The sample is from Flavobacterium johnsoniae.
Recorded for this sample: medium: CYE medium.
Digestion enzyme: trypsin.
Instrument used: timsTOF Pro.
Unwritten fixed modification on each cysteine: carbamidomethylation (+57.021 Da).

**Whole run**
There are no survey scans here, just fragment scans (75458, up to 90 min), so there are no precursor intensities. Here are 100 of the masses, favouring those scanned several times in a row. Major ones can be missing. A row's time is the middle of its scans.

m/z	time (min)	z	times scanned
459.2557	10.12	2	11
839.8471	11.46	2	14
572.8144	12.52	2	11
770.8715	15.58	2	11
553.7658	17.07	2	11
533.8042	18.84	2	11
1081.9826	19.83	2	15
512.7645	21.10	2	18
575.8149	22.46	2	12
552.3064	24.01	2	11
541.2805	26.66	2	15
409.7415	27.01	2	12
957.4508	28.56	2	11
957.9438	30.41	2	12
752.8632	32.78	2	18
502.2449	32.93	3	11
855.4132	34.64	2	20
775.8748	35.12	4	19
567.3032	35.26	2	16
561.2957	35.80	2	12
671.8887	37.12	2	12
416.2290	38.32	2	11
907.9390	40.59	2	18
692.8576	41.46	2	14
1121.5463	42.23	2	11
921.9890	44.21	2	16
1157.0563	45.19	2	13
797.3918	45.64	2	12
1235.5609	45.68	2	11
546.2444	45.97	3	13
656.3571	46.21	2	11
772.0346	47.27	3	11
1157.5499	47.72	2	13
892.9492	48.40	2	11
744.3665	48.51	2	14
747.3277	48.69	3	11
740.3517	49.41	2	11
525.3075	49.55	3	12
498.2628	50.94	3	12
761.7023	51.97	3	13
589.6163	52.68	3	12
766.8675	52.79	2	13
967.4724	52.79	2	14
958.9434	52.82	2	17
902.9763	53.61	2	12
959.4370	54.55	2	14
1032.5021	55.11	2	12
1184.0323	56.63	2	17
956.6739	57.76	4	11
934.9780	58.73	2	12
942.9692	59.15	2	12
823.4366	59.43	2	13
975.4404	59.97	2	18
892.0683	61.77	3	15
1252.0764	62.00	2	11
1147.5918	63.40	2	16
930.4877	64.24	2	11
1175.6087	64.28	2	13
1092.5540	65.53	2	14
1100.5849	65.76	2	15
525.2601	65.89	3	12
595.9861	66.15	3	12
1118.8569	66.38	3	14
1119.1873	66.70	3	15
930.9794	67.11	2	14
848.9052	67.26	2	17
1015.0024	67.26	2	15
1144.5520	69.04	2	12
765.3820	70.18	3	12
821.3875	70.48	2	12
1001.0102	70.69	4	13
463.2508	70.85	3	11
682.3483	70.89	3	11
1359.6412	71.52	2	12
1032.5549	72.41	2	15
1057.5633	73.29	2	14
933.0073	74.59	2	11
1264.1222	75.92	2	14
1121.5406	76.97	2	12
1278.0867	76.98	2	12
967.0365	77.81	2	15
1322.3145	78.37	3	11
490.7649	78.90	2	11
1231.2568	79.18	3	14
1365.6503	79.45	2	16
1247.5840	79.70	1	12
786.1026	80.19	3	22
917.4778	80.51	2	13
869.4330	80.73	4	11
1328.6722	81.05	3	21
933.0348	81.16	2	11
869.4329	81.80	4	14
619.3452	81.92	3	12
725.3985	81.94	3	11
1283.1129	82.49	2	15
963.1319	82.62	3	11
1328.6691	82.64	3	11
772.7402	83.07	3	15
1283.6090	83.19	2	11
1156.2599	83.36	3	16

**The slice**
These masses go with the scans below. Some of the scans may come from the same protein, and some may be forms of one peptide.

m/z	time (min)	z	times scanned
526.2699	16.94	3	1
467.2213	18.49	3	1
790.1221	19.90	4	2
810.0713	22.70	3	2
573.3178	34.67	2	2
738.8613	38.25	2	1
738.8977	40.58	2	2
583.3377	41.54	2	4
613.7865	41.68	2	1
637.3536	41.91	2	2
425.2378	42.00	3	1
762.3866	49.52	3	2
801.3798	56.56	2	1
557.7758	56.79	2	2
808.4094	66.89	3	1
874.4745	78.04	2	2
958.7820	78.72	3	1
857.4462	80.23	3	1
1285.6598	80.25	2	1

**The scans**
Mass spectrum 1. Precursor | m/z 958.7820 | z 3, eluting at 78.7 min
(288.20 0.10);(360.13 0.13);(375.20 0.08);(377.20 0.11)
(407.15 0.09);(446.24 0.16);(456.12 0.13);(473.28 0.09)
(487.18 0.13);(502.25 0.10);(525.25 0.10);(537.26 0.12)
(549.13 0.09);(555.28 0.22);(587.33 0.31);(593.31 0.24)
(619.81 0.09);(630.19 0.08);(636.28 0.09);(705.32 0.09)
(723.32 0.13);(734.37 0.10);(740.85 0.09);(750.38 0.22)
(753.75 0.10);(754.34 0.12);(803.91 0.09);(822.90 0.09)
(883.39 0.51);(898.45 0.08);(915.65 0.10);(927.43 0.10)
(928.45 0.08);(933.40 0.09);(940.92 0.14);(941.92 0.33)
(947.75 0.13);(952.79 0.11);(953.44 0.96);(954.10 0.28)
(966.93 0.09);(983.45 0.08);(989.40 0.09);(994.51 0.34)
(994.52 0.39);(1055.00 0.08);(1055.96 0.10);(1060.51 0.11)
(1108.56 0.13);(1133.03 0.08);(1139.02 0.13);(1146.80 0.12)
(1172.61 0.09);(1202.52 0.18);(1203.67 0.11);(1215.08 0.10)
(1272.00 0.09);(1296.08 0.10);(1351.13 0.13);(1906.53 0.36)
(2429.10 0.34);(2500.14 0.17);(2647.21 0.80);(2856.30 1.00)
Ions assigned: 288.20 = y_2; 473.28 = y_4; 587.33 = y_5; 750.38 = y_6; 994.51 = y_8; 1108.56 = y_9; 740.85 = y_12++; 2429.10 = y_19; 2500.14 = y_20; 2647.21 = y_21; 375.20 = b_3; 446.24 = b_4; 593.31 = b_5; 940.92 = b_15++; 705.32 = b_6-NH3; 952.79 = precursor-H2O+++; 487.18 = internal QDEN
Shortlist:
  NIFAFEMQHLYQDENPFYNANLR, 0.99
Source protein: Hypothetical lipoprotein (Fjoh_1485, A5FJV5)

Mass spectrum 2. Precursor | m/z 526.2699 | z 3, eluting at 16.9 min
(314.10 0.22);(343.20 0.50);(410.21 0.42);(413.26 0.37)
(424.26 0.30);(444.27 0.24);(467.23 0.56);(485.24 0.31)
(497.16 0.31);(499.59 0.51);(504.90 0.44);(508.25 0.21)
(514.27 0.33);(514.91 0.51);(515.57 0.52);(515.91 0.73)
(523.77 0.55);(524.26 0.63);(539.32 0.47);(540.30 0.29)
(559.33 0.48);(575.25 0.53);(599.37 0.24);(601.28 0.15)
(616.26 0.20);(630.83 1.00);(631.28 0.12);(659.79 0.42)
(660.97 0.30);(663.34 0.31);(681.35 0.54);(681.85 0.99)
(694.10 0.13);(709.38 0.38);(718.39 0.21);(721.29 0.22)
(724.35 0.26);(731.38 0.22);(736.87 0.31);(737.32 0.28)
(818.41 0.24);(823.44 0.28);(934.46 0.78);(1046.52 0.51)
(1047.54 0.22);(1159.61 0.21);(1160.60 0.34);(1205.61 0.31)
Ions assigned: 559.33 = y_4; 731.38 = y_6; 818.41 = y_7; 467.23 = y_8++; 1046.52 = y_9; 523.77 = y_9++; 1159.61 = y_10; 630.83 = y_11++; 681.35 = y_12++; 736.87 = y_13-NH3++
Shortlist:
  SQTTILDSGDQQKR, 0.99
Source protein: Hypothetical lipoprotein (Fjoh_1485, A5FJV5)

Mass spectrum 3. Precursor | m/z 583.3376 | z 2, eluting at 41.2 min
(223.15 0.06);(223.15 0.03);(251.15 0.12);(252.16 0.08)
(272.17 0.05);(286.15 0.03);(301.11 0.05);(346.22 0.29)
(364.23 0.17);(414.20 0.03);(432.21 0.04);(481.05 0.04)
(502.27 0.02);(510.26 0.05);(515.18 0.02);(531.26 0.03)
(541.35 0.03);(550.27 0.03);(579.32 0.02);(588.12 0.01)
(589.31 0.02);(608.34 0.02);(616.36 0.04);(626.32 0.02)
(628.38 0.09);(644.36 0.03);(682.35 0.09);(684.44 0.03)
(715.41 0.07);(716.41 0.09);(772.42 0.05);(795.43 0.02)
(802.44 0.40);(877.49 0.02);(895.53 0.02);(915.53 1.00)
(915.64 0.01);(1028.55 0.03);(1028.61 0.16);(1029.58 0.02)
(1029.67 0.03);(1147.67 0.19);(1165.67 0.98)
Ions assigned: 915.53 = y_8; 1028.61 = y_9; 251.15 = b_2; 223.15 = a_2; 1165.67 = precursor
Shortlist:
  HINNGLIEKK, 0.60
Source protein: histidine kinase (SAMN05444388_101307, A0A1M5G8W1), if the peptide is right

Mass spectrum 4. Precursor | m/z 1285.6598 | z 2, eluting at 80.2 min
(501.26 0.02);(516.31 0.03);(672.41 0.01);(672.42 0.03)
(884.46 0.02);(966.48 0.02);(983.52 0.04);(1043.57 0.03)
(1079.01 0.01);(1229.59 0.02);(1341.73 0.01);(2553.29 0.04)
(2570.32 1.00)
Ions assigned: 516.31 = y_4; 672.41 = y_6; 1043.57 = y_9; 1341.73 = y_13; 884.46 = b_8; 983.52 = b_9; 1229.59 = b_11; 966.48 = b_9-NH3; 2570.32 = precursor
Shortlist:
  TENIAQNIVMDGAGIELEGVEIVR, 0.90
Source protein: Hypothetical lipoprotein (Fjoh_1485, A5FJV5)

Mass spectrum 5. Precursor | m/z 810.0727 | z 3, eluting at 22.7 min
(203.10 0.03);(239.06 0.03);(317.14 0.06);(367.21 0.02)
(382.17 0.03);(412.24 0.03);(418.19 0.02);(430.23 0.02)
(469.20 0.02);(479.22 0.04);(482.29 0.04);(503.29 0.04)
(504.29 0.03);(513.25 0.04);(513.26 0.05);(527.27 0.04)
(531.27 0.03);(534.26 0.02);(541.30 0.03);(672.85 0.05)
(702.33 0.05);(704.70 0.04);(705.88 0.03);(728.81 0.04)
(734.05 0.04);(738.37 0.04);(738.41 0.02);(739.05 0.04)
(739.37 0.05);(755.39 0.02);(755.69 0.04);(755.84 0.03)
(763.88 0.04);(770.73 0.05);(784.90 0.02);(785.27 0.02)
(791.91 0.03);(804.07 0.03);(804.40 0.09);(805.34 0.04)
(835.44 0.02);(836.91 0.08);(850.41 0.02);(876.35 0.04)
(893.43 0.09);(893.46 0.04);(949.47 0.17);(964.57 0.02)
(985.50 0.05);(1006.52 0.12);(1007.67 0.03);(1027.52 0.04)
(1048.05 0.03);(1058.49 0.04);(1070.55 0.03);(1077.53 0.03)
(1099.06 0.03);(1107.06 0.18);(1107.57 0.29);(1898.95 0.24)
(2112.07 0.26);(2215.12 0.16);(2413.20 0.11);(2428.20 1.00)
Ions assigned: 412.24 = y_3; 705.88 = y_11++; 791.91 = y_13++; 949.47 = y_16++; 2112.07 = y_18; 704.70 = y_18+++; 1107.06 = y_19++; 317.14 = b_3; 418.19 = b_4; 531.27 = b_5; 1077.53 = b_19++; 738.37 = y_6-NH3; 513.26 = b_5-H2O; 893.43 = b_16-NH3++; 804.07 = precursor-H2O+++; 804.40 = precursor-NH3+++; 2428.20 = precursor; 1107.57 = y_19++ isotope
Shortlist:
  SQTTILDSGDQQKRDELTHQK, 0.90
Source protein: Hypothetical lipoprotein (Fjoh_1485, A5FJV5)

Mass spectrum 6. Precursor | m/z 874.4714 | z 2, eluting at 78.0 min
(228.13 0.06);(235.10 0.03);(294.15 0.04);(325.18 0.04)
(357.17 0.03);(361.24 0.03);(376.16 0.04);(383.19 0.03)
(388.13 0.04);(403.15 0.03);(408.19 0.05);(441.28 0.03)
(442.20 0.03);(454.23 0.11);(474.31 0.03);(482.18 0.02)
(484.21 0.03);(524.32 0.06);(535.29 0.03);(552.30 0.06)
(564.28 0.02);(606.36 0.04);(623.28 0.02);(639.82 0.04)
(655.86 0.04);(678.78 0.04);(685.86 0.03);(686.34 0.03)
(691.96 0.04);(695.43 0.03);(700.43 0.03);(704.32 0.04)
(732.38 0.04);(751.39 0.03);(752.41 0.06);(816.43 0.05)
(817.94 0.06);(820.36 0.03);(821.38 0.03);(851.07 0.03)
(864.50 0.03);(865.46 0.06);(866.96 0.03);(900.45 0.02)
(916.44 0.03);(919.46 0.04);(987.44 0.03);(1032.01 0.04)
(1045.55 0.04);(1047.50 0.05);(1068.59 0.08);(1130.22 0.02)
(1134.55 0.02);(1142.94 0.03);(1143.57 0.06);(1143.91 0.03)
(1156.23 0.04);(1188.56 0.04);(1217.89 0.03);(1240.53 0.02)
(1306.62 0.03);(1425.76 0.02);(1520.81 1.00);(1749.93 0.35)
Ions assigned: 700.43 = y_6; 1520.81 = y_13; 228.13 = b_2; 325.18 = b_3; 552.30 = b_5; 752.41 = y_13-NH3++; 535.29 = b_5-NH3; 865.46 = precursor-H2O++; 454.23 = internal PNIE
Shortlist:
  NLPNIEFGYNLLVNK, 0.85
Source protein: Hypothetical lipoprotein (Fjoh_1485, A5FJV5)

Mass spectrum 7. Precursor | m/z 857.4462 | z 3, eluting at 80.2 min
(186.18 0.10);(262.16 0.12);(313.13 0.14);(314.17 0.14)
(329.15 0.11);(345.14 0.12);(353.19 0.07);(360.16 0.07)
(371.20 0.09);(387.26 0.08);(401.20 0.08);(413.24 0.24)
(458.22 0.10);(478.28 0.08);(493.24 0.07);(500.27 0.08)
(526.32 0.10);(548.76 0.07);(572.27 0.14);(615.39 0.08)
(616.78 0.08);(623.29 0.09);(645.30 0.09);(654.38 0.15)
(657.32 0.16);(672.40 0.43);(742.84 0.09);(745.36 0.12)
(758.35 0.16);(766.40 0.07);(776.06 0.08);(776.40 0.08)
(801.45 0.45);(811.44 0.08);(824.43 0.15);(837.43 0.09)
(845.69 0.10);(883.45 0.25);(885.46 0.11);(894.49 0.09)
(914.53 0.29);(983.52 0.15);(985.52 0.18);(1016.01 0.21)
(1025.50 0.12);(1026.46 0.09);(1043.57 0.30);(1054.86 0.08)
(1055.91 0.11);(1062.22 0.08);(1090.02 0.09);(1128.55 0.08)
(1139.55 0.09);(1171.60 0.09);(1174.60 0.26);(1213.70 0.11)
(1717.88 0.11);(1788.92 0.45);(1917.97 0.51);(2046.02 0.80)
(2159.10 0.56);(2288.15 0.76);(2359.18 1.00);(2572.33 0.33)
Same neutral mass as scan 4, at another charge and at about the same time. Recurring here: that scan's b_9, y_6 and y_9.
Ions assigned: 615.39 = y_5; 672.40 = y_6; 801.45 = y_7; 914.53 = y_8; 1043.57 = y_9; 1213.70 = y_11; 345.14 = b_3; 458.22 = b_4; 657.32 = b_6; 983.52 = b_9
Shortlist:
  TENIAQNIVMDGAGIELEGVEIVR, 0.90
Source protein: Hypothetical lipoprotein (Fjoh_1485, A5FJV5)
Another precursor seems to contribute: VIAELQEAADLMLAADDKNVTVNK [z=3] - 413.24 = b_4; 526.32 = b_5; 1717.88 = y_16; 1788.92 = y_17; 1917.97 = y_18; 2046.02 = y_19; 2159.10 = y_20; 2288.15 = y_21; 2359.18 = y_22

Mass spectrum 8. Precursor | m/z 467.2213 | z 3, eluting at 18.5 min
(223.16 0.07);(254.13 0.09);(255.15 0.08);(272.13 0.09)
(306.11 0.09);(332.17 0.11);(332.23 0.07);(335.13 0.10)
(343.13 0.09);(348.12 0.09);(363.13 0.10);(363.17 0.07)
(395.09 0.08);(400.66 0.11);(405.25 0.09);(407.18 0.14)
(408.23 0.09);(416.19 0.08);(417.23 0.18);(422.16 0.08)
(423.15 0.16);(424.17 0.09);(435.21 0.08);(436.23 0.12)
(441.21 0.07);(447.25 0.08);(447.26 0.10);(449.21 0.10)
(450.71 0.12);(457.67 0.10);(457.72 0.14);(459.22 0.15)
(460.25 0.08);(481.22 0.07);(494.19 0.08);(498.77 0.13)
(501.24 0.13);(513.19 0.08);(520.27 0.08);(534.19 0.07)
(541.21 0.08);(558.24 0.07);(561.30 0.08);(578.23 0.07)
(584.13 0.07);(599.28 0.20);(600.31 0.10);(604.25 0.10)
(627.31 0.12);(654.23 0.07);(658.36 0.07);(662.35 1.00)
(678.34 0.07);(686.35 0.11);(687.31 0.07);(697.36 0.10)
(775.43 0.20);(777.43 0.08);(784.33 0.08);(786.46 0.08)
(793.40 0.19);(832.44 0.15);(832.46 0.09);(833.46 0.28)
Ions assigned: 332.23 = y_3; 447.26 = y_4; 561.30 = y_5; 662.35 = y_6; 775.43 = y_7; 832.46 = y_8; 599.28 = y_11++; 459.22 = internal TNDK
Shortlist:
  AMDSYGITNDKGK, 0.99
Source protein: Hypothetical lipoprotein (Fjoh_1485, A5FJV5)

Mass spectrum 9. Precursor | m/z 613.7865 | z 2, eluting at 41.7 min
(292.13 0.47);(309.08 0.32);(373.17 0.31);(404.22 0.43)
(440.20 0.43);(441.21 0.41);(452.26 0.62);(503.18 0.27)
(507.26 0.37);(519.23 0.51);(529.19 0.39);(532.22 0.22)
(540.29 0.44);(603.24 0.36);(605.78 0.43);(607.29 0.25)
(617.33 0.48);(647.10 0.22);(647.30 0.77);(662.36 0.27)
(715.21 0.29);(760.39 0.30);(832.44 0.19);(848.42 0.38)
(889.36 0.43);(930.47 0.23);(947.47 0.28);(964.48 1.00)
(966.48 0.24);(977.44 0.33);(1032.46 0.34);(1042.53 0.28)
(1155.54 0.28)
Ions assigned: 404.22 = y_3; 647.30 = y_5; 760.39 = y_6; 964.48 = y_8
Shortlist:
  FDGFIQDEQK, 0.99
Source protein: Hypothetical lipoprotein (Fjoh_1485, A5FJV5)

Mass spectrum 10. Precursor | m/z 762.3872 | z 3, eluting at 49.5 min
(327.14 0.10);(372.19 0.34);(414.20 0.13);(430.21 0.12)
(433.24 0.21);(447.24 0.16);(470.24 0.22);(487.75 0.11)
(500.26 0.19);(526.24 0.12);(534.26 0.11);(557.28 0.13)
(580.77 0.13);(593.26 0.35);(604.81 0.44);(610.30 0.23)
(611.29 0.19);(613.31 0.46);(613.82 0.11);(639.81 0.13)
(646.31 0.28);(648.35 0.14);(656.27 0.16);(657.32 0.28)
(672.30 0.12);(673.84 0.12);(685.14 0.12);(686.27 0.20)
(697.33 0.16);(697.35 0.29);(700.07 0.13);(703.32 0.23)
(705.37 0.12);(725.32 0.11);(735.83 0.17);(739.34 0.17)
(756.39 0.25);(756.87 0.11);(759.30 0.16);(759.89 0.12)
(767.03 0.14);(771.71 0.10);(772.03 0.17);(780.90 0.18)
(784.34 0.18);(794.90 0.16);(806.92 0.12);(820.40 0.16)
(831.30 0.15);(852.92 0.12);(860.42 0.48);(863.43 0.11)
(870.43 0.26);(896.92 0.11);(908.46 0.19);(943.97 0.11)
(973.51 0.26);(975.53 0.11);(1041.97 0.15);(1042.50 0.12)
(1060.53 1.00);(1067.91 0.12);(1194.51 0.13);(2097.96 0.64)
Ions assigned: 433.24 = y_4; 697.35 = y_6; 860.42 = y_7; 973.51 = y_8; 1060.53 = y_9; 372.19 = b_3; 657.32 = b_6; 756.39 = b_7; 870.43 = b_8; 613.31 = b_11++; 794.90 = b_14++; 1042.50 = y_9-H2O; 756.87 = y_13-NH3++; 604.81 = b_11-NH3++; 470.24 = internal NQNL
Shortlist:
  KQDPTSVNQNLSLYYTQSAK, 0.90
Source protein: Hypothetical lipoprotein (Fjoh_1485, A5FJV5)

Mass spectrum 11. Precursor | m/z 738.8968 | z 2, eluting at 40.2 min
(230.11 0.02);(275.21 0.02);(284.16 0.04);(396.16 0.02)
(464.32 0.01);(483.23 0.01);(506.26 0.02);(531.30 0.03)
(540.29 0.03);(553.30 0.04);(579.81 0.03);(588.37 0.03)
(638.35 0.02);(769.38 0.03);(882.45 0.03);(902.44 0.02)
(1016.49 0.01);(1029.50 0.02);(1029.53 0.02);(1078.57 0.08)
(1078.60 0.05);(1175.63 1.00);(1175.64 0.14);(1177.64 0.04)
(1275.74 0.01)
Ions assigned: no assignments
Shortlist: no reliable match

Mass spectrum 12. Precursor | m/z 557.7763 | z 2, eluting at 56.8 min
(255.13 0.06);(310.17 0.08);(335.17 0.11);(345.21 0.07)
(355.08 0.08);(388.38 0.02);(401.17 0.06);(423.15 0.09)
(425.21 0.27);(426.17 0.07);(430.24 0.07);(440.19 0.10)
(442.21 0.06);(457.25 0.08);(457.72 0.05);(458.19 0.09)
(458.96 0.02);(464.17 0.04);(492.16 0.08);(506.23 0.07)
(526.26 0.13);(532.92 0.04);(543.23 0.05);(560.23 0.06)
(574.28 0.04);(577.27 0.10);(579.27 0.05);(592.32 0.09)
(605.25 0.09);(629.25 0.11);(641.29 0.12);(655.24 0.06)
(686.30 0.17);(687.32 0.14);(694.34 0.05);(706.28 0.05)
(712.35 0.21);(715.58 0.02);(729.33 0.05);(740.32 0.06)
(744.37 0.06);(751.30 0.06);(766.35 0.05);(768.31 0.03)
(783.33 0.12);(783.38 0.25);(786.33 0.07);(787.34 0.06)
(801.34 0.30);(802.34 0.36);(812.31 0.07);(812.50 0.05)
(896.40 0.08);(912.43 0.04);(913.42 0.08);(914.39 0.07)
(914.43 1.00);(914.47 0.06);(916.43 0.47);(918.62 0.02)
Ions assigned: 457.25 = y_3; 801.34 = y_6; 401.17 = y_6++; 914.43 = y_7; 457.72 = y_7++; 783.33 = y_6-H2O; 426.17 = internal DFY; 458.19 = internal LDND
Shortlist:
  SILDNDFYK, 0.98
Source protein: Nicotinate phosphoribosyltransferase (pncB, A0A1M5P343)

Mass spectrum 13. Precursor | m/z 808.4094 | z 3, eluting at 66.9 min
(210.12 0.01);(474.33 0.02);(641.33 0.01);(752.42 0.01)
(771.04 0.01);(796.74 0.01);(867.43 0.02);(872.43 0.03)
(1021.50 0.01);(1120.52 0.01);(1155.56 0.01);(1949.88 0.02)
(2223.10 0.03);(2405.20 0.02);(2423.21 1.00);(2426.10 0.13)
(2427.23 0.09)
Ions assigned: 474.33 = y_4; 752.42 = y_6; 867.43 = y_7; 872.43 = y_14++; 2223.10 = y_18; 1155.56 = y_19++; 641.33 = b_11++; 1949.88 = b_16; 2423.21 = precursor
Shortlist:
  LSSTYKPNDKFQFDYDILTK, 0.90
Source protein: Hypothetical lipoprotein (Fjoh_1485, A5FJV5)

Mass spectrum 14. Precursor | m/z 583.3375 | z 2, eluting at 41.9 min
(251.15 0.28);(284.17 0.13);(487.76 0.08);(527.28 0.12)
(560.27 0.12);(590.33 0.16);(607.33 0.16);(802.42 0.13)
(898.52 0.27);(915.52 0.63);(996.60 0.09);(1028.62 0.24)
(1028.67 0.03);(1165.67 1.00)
Ions assigned: 915.52 = y_8; 1028.62 = y_9; 251.15 = b_2; 1165.67 = precursor
Shortlist:
  HINNGLIEKK, 0.60
Source protein: histidine kinase (SAMN05444388_101307, A0A1M5G8W1), if the peptide is right

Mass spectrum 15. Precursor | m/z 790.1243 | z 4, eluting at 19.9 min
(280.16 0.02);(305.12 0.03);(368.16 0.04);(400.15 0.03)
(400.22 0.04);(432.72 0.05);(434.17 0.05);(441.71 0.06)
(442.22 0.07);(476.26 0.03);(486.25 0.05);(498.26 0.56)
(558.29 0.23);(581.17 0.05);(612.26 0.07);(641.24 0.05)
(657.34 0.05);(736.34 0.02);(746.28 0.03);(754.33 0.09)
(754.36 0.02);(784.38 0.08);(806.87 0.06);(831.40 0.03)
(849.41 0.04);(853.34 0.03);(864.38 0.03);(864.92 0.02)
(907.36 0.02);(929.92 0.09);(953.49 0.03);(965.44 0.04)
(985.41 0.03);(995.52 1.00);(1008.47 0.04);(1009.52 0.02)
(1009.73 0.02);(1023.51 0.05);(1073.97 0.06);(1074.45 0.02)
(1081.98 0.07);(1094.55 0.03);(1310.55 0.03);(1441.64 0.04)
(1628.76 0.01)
Ions assigned: 995.52 = y_9; 498.26 = y_9++; 1081.98 = b_20++; 864.92 = y_16-NH3++
Shortlist:
  NPLEMANIMAVNNTTKAM[Oxidation]DSYGITNDKGK, 0.25
  NPLEMANIM[Oxidation]AVNNTTKAMDSYGITNDKGK, 0.15
  NPLEM[Oxidation]ANIMAVNNTTKAMDSYGITNDKGK, 0.05
The peaks do not settle the modification site.
Source protein: Hypothetical lipoprotein (Fjoh_1485, A5FJV5), if the peptide is right

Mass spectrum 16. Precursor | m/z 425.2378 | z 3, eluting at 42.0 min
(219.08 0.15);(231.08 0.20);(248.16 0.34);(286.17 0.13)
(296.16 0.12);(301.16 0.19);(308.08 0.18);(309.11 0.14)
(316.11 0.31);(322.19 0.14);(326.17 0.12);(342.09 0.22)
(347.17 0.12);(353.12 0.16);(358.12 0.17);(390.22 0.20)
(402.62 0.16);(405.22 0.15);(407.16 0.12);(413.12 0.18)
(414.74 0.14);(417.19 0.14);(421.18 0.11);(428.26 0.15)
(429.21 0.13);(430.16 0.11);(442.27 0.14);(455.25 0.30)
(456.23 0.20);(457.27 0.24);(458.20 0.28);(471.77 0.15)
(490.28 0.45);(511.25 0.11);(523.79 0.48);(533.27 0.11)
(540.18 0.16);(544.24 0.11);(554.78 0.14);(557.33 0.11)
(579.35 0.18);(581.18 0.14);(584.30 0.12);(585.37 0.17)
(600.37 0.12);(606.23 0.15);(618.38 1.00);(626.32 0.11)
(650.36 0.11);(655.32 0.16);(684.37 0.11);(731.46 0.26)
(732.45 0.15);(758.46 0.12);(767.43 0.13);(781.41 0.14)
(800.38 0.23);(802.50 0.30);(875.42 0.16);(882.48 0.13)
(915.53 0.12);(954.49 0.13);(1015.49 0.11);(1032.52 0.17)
Ions assigned: 248.16 = y_2; 490.28 = y_4; 618.38 = y_5; 731.46 = y_6; 802.50 = y_7; 523.79 = y_9++; 600.37 = y_5-H2O; 457.27 = y_8-H2O++
Shortlist:
  LNDEAIKELTK, 0.99
Source protein: Nicotinate phosphoribosyltransferase (pncB, A0A1M5P343)

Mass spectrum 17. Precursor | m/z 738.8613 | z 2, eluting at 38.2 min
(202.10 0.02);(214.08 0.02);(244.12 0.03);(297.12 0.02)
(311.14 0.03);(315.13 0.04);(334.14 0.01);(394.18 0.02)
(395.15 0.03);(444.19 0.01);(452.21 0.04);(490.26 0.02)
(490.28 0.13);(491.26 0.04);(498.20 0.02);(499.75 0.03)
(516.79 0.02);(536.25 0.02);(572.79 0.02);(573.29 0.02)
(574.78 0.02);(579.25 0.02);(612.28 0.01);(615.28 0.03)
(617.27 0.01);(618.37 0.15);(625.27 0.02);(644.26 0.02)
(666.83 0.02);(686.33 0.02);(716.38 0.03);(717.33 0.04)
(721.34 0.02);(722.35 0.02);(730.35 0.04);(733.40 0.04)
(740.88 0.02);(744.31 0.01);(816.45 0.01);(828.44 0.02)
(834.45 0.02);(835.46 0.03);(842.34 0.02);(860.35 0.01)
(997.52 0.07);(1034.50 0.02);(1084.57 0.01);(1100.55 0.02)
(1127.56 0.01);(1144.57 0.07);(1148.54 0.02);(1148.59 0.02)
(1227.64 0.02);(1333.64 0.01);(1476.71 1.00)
Ions assigned: 490.28 = y_4; 618.37 = y_5; 733.40 = y_6; 834.45 = y_7; 997.52 = y_8; 1144.57 = y_9; 572.79 = y_9++; 666.83 = y_11++; 744.31 = b_7; 716.38 = y_6-NH3; 490.26 = y_8-H2O++; 1127.56 = y_9-NH3; 1227.64 = y_10-H2O; 686.33 = y_12-H2O++; 214.08 = b_3-H2O; 315.13 = b_4-H2O; 625.27 = b_6-H2O; 730.35 = precursor-NH3++; 1476.71 = precursor; 573.29 = y_9++ isotope
Shortlist:
  SGSTFYTDKPFAR, 0.99
Source protein: Hypothetical lipoprotein (Fjoh_1485, A5FJV5)

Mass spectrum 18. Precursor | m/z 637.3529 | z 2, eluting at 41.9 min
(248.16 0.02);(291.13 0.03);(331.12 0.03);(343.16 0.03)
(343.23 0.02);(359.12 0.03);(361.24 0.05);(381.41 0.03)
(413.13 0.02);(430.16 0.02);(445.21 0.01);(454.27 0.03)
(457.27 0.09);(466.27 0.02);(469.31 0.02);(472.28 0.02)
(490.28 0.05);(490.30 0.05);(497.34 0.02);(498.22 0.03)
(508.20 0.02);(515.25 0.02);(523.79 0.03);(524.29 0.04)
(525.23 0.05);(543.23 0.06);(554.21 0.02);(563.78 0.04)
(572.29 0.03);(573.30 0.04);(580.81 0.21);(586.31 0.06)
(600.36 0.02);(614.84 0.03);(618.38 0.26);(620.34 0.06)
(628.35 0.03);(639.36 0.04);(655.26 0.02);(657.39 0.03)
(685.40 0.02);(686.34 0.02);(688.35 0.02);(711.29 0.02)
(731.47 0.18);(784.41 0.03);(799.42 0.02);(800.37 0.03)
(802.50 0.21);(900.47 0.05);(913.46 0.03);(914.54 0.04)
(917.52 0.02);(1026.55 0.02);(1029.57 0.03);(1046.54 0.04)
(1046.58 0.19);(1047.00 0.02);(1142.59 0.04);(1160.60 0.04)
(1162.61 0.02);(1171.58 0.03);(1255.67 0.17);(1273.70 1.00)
Same neutral mass as scan 16, at another charge and at about the same time. Shared peaks include that scan's y_2, y_4, y_5, y_6, y_7 and y_9++.
Ions assigned: 248.16 = y_2; 361.24 = y_3; 490.28 = y_4; 618.38 = y_5; 731.47 = y_6; 802.50 = y_7; 466.27 = y_8++; 1046.58 = y_9; 523.79 = y_9++; 1160.60 = y_10; 580.81 = y_10++; 343.16 = b_3; 543.23 = b_5; 784.41 = b_7; 913.46 = b_8; 1026.55 = b_9; 343.23 = y_3-H2O; 472.28 = y_4-H2O; 600.36 = y_5-H2O; 457.27 = y_8-H2O++; 1142.59 = y_10-H2O; 572.29 = y_10-NH3++; 525.23 = b_5-H2O; 628.35 = precursor-H2O++; 1273.70 = precursor; 359.12 = internal NDE; 430.16 = internal NDEA
Shortlist:
  LNDEAIKELTK, 0.99
Source protein: Nicotinate phosphoribosyltransferase (pncB, A0A1M5P343)

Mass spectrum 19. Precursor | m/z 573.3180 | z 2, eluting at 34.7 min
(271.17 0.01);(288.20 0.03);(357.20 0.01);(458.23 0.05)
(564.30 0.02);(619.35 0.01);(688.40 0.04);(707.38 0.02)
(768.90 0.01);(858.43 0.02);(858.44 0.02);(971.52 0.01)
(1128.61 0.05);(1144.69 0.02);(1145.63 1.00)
Ions assigned: 288.20 = y_2; 688.40 = y_6; 458.23 = b_4; 858.43 = b_8; 971.52 = b_9; 271.17 = y_2-NH3; 564.30 = precursor-H2O++; 1145.63 = precursor
Shortlist:
  RSVDALSELR, 0.90
Source protein: Nicotinate phosphoribosyltransferase (pncB, A0A1M5P343)

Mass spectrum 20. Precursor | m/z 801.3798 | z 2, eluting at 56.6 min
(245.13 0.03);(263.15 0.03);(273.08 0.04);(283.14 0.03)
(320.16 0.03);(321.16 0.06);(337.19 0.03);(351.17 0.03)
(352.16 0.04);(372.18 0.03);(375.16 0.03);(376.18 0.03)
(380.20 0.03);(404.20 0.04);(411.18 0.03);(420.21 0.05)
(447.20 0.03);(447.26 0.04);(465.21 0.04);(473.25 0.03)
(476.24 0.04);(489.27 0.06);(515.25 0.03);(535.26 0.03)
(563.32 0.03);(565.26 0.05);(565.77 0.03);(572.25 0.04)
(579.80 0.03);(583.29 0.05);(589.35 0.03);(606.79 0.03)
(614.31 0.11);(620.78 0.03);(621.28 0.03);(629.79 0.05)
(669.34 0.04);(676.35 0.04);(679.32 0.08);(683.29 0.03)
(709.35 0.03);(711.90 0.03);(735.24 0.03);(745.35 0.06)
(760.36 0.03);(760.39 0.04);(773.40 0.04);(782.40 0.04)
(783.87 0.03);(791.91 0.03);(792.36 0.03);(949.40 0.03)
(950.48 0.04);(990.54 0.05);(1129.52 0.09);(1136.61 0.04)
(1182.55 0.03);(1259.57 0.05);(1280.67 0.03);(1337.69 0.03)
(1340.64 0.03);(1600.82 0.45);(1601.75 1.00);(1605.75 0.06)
Ions assigned: 420.21 = y_4; 1129.52 = y_10; 565.26 = y_10++; 629.79 = y_11++; 679.32 = y_12++; 245.13 = b_2; 473.25 = b_4; 773.40 = b_7; 1182.55 = b_10; 620.78 = y_11-H2O++; 621.28 = y_11-NH3++; 792.36 = precursor-H2O++; 1601.75 = precursor
Shortlist:
  LMVEGKDFFDGDTK, 0.90
Source protein: Hypothetical lipoprotein (Fjoh_1485, A5FJV5)

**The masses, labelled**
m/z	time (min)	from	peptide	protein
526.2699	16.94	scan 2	SQTTILDSGDQQKR	Hypothetical lipoprotein (A5FJV5)
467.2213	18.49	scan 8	AMDSYGITNDKGK	Hypothetical lipoprotein (A5FJV5)
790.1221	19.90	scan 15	NPLEMANIMAVNNTTKAM[Oxidation]DSYGITNDKGK (only a guess)	Hypothetical lipoprotein (A5FJV5), if the peptide is right
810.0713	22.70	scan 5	SQTTILDSGDQQKRDELTHQK	Hypothetical lipoprotein (A5FJV5)
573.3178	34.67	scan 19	RSVDALSELR	pncB
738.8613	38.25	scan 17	SGSTFYTDKPFAR	Hypothetical lipoprotein (A5FJV5)
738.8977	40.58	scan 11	unknown	-
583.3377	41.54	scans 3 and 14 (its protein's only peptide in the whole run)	HINNGLIEKK (uncertain)	histidine kinase (A0A1M5G8W1), if the peptide is right (rests on one peptide)
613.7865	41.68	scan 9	FDGFIQDEQK	Hypothetical lipoprotein (A5FJV5)
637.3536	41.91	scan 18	LNDEAIKELTK	pncB
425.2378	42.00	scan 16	LNDEAIKELTK	pncB
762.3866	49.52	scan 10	KQDPTSVNQNLSLYYTQSAK	Hypothetical lipoprotein (A5FJV5)
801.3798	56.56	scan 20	LMVEGKDFFDGDTK	Hypothetical lipoprotein (A5FJV5)
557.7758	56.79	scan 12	SILDNDFYK	pncB
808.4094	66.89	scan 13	LSSTYKPNDKFQFDYDILTK	Hypothetical lipoprotein (A5FJV5)
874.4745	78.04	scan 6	NLPNIEFGYNLLVNK	Hypothetical lipoprotein (A5FJV5)
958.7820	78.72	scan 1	NIFAFEMQHLYQDENPFYNANLR	Hypothetical lipoprotein (A5FJV5)
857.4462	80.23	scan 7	TENIAQNIVMDGAGIELEGVEIVR	Hypothetical lipoprotein (A5FJV5)
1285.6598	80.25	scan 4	TENIAQNIVMDGAGIELEGVEIVR	Hypothetical lipoprotein (A5FJV5)

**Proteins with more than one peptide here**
- Scans 1, 2, 4, 5, 6, 7, 8, 9, 10, 13, 17 and 20: 11 peptides of Hypothetical lipoprotein (Fjoh_1485, A5FJV5). These scans cover residues 23-32, 49-61, 92-115, 169-182, 357-377, 385-404, 434-476, 775-789 and 791-803 of its 895 residues. Scan 15 may belong here too.
- Scans 12, 16, 18 and 19: 3 peptides of Nicotinate phosphoribosyltransferase (pncB, A0A1M5P343). These scans cover residues 21-29, 67-76 and 154-164 of its 404 residues.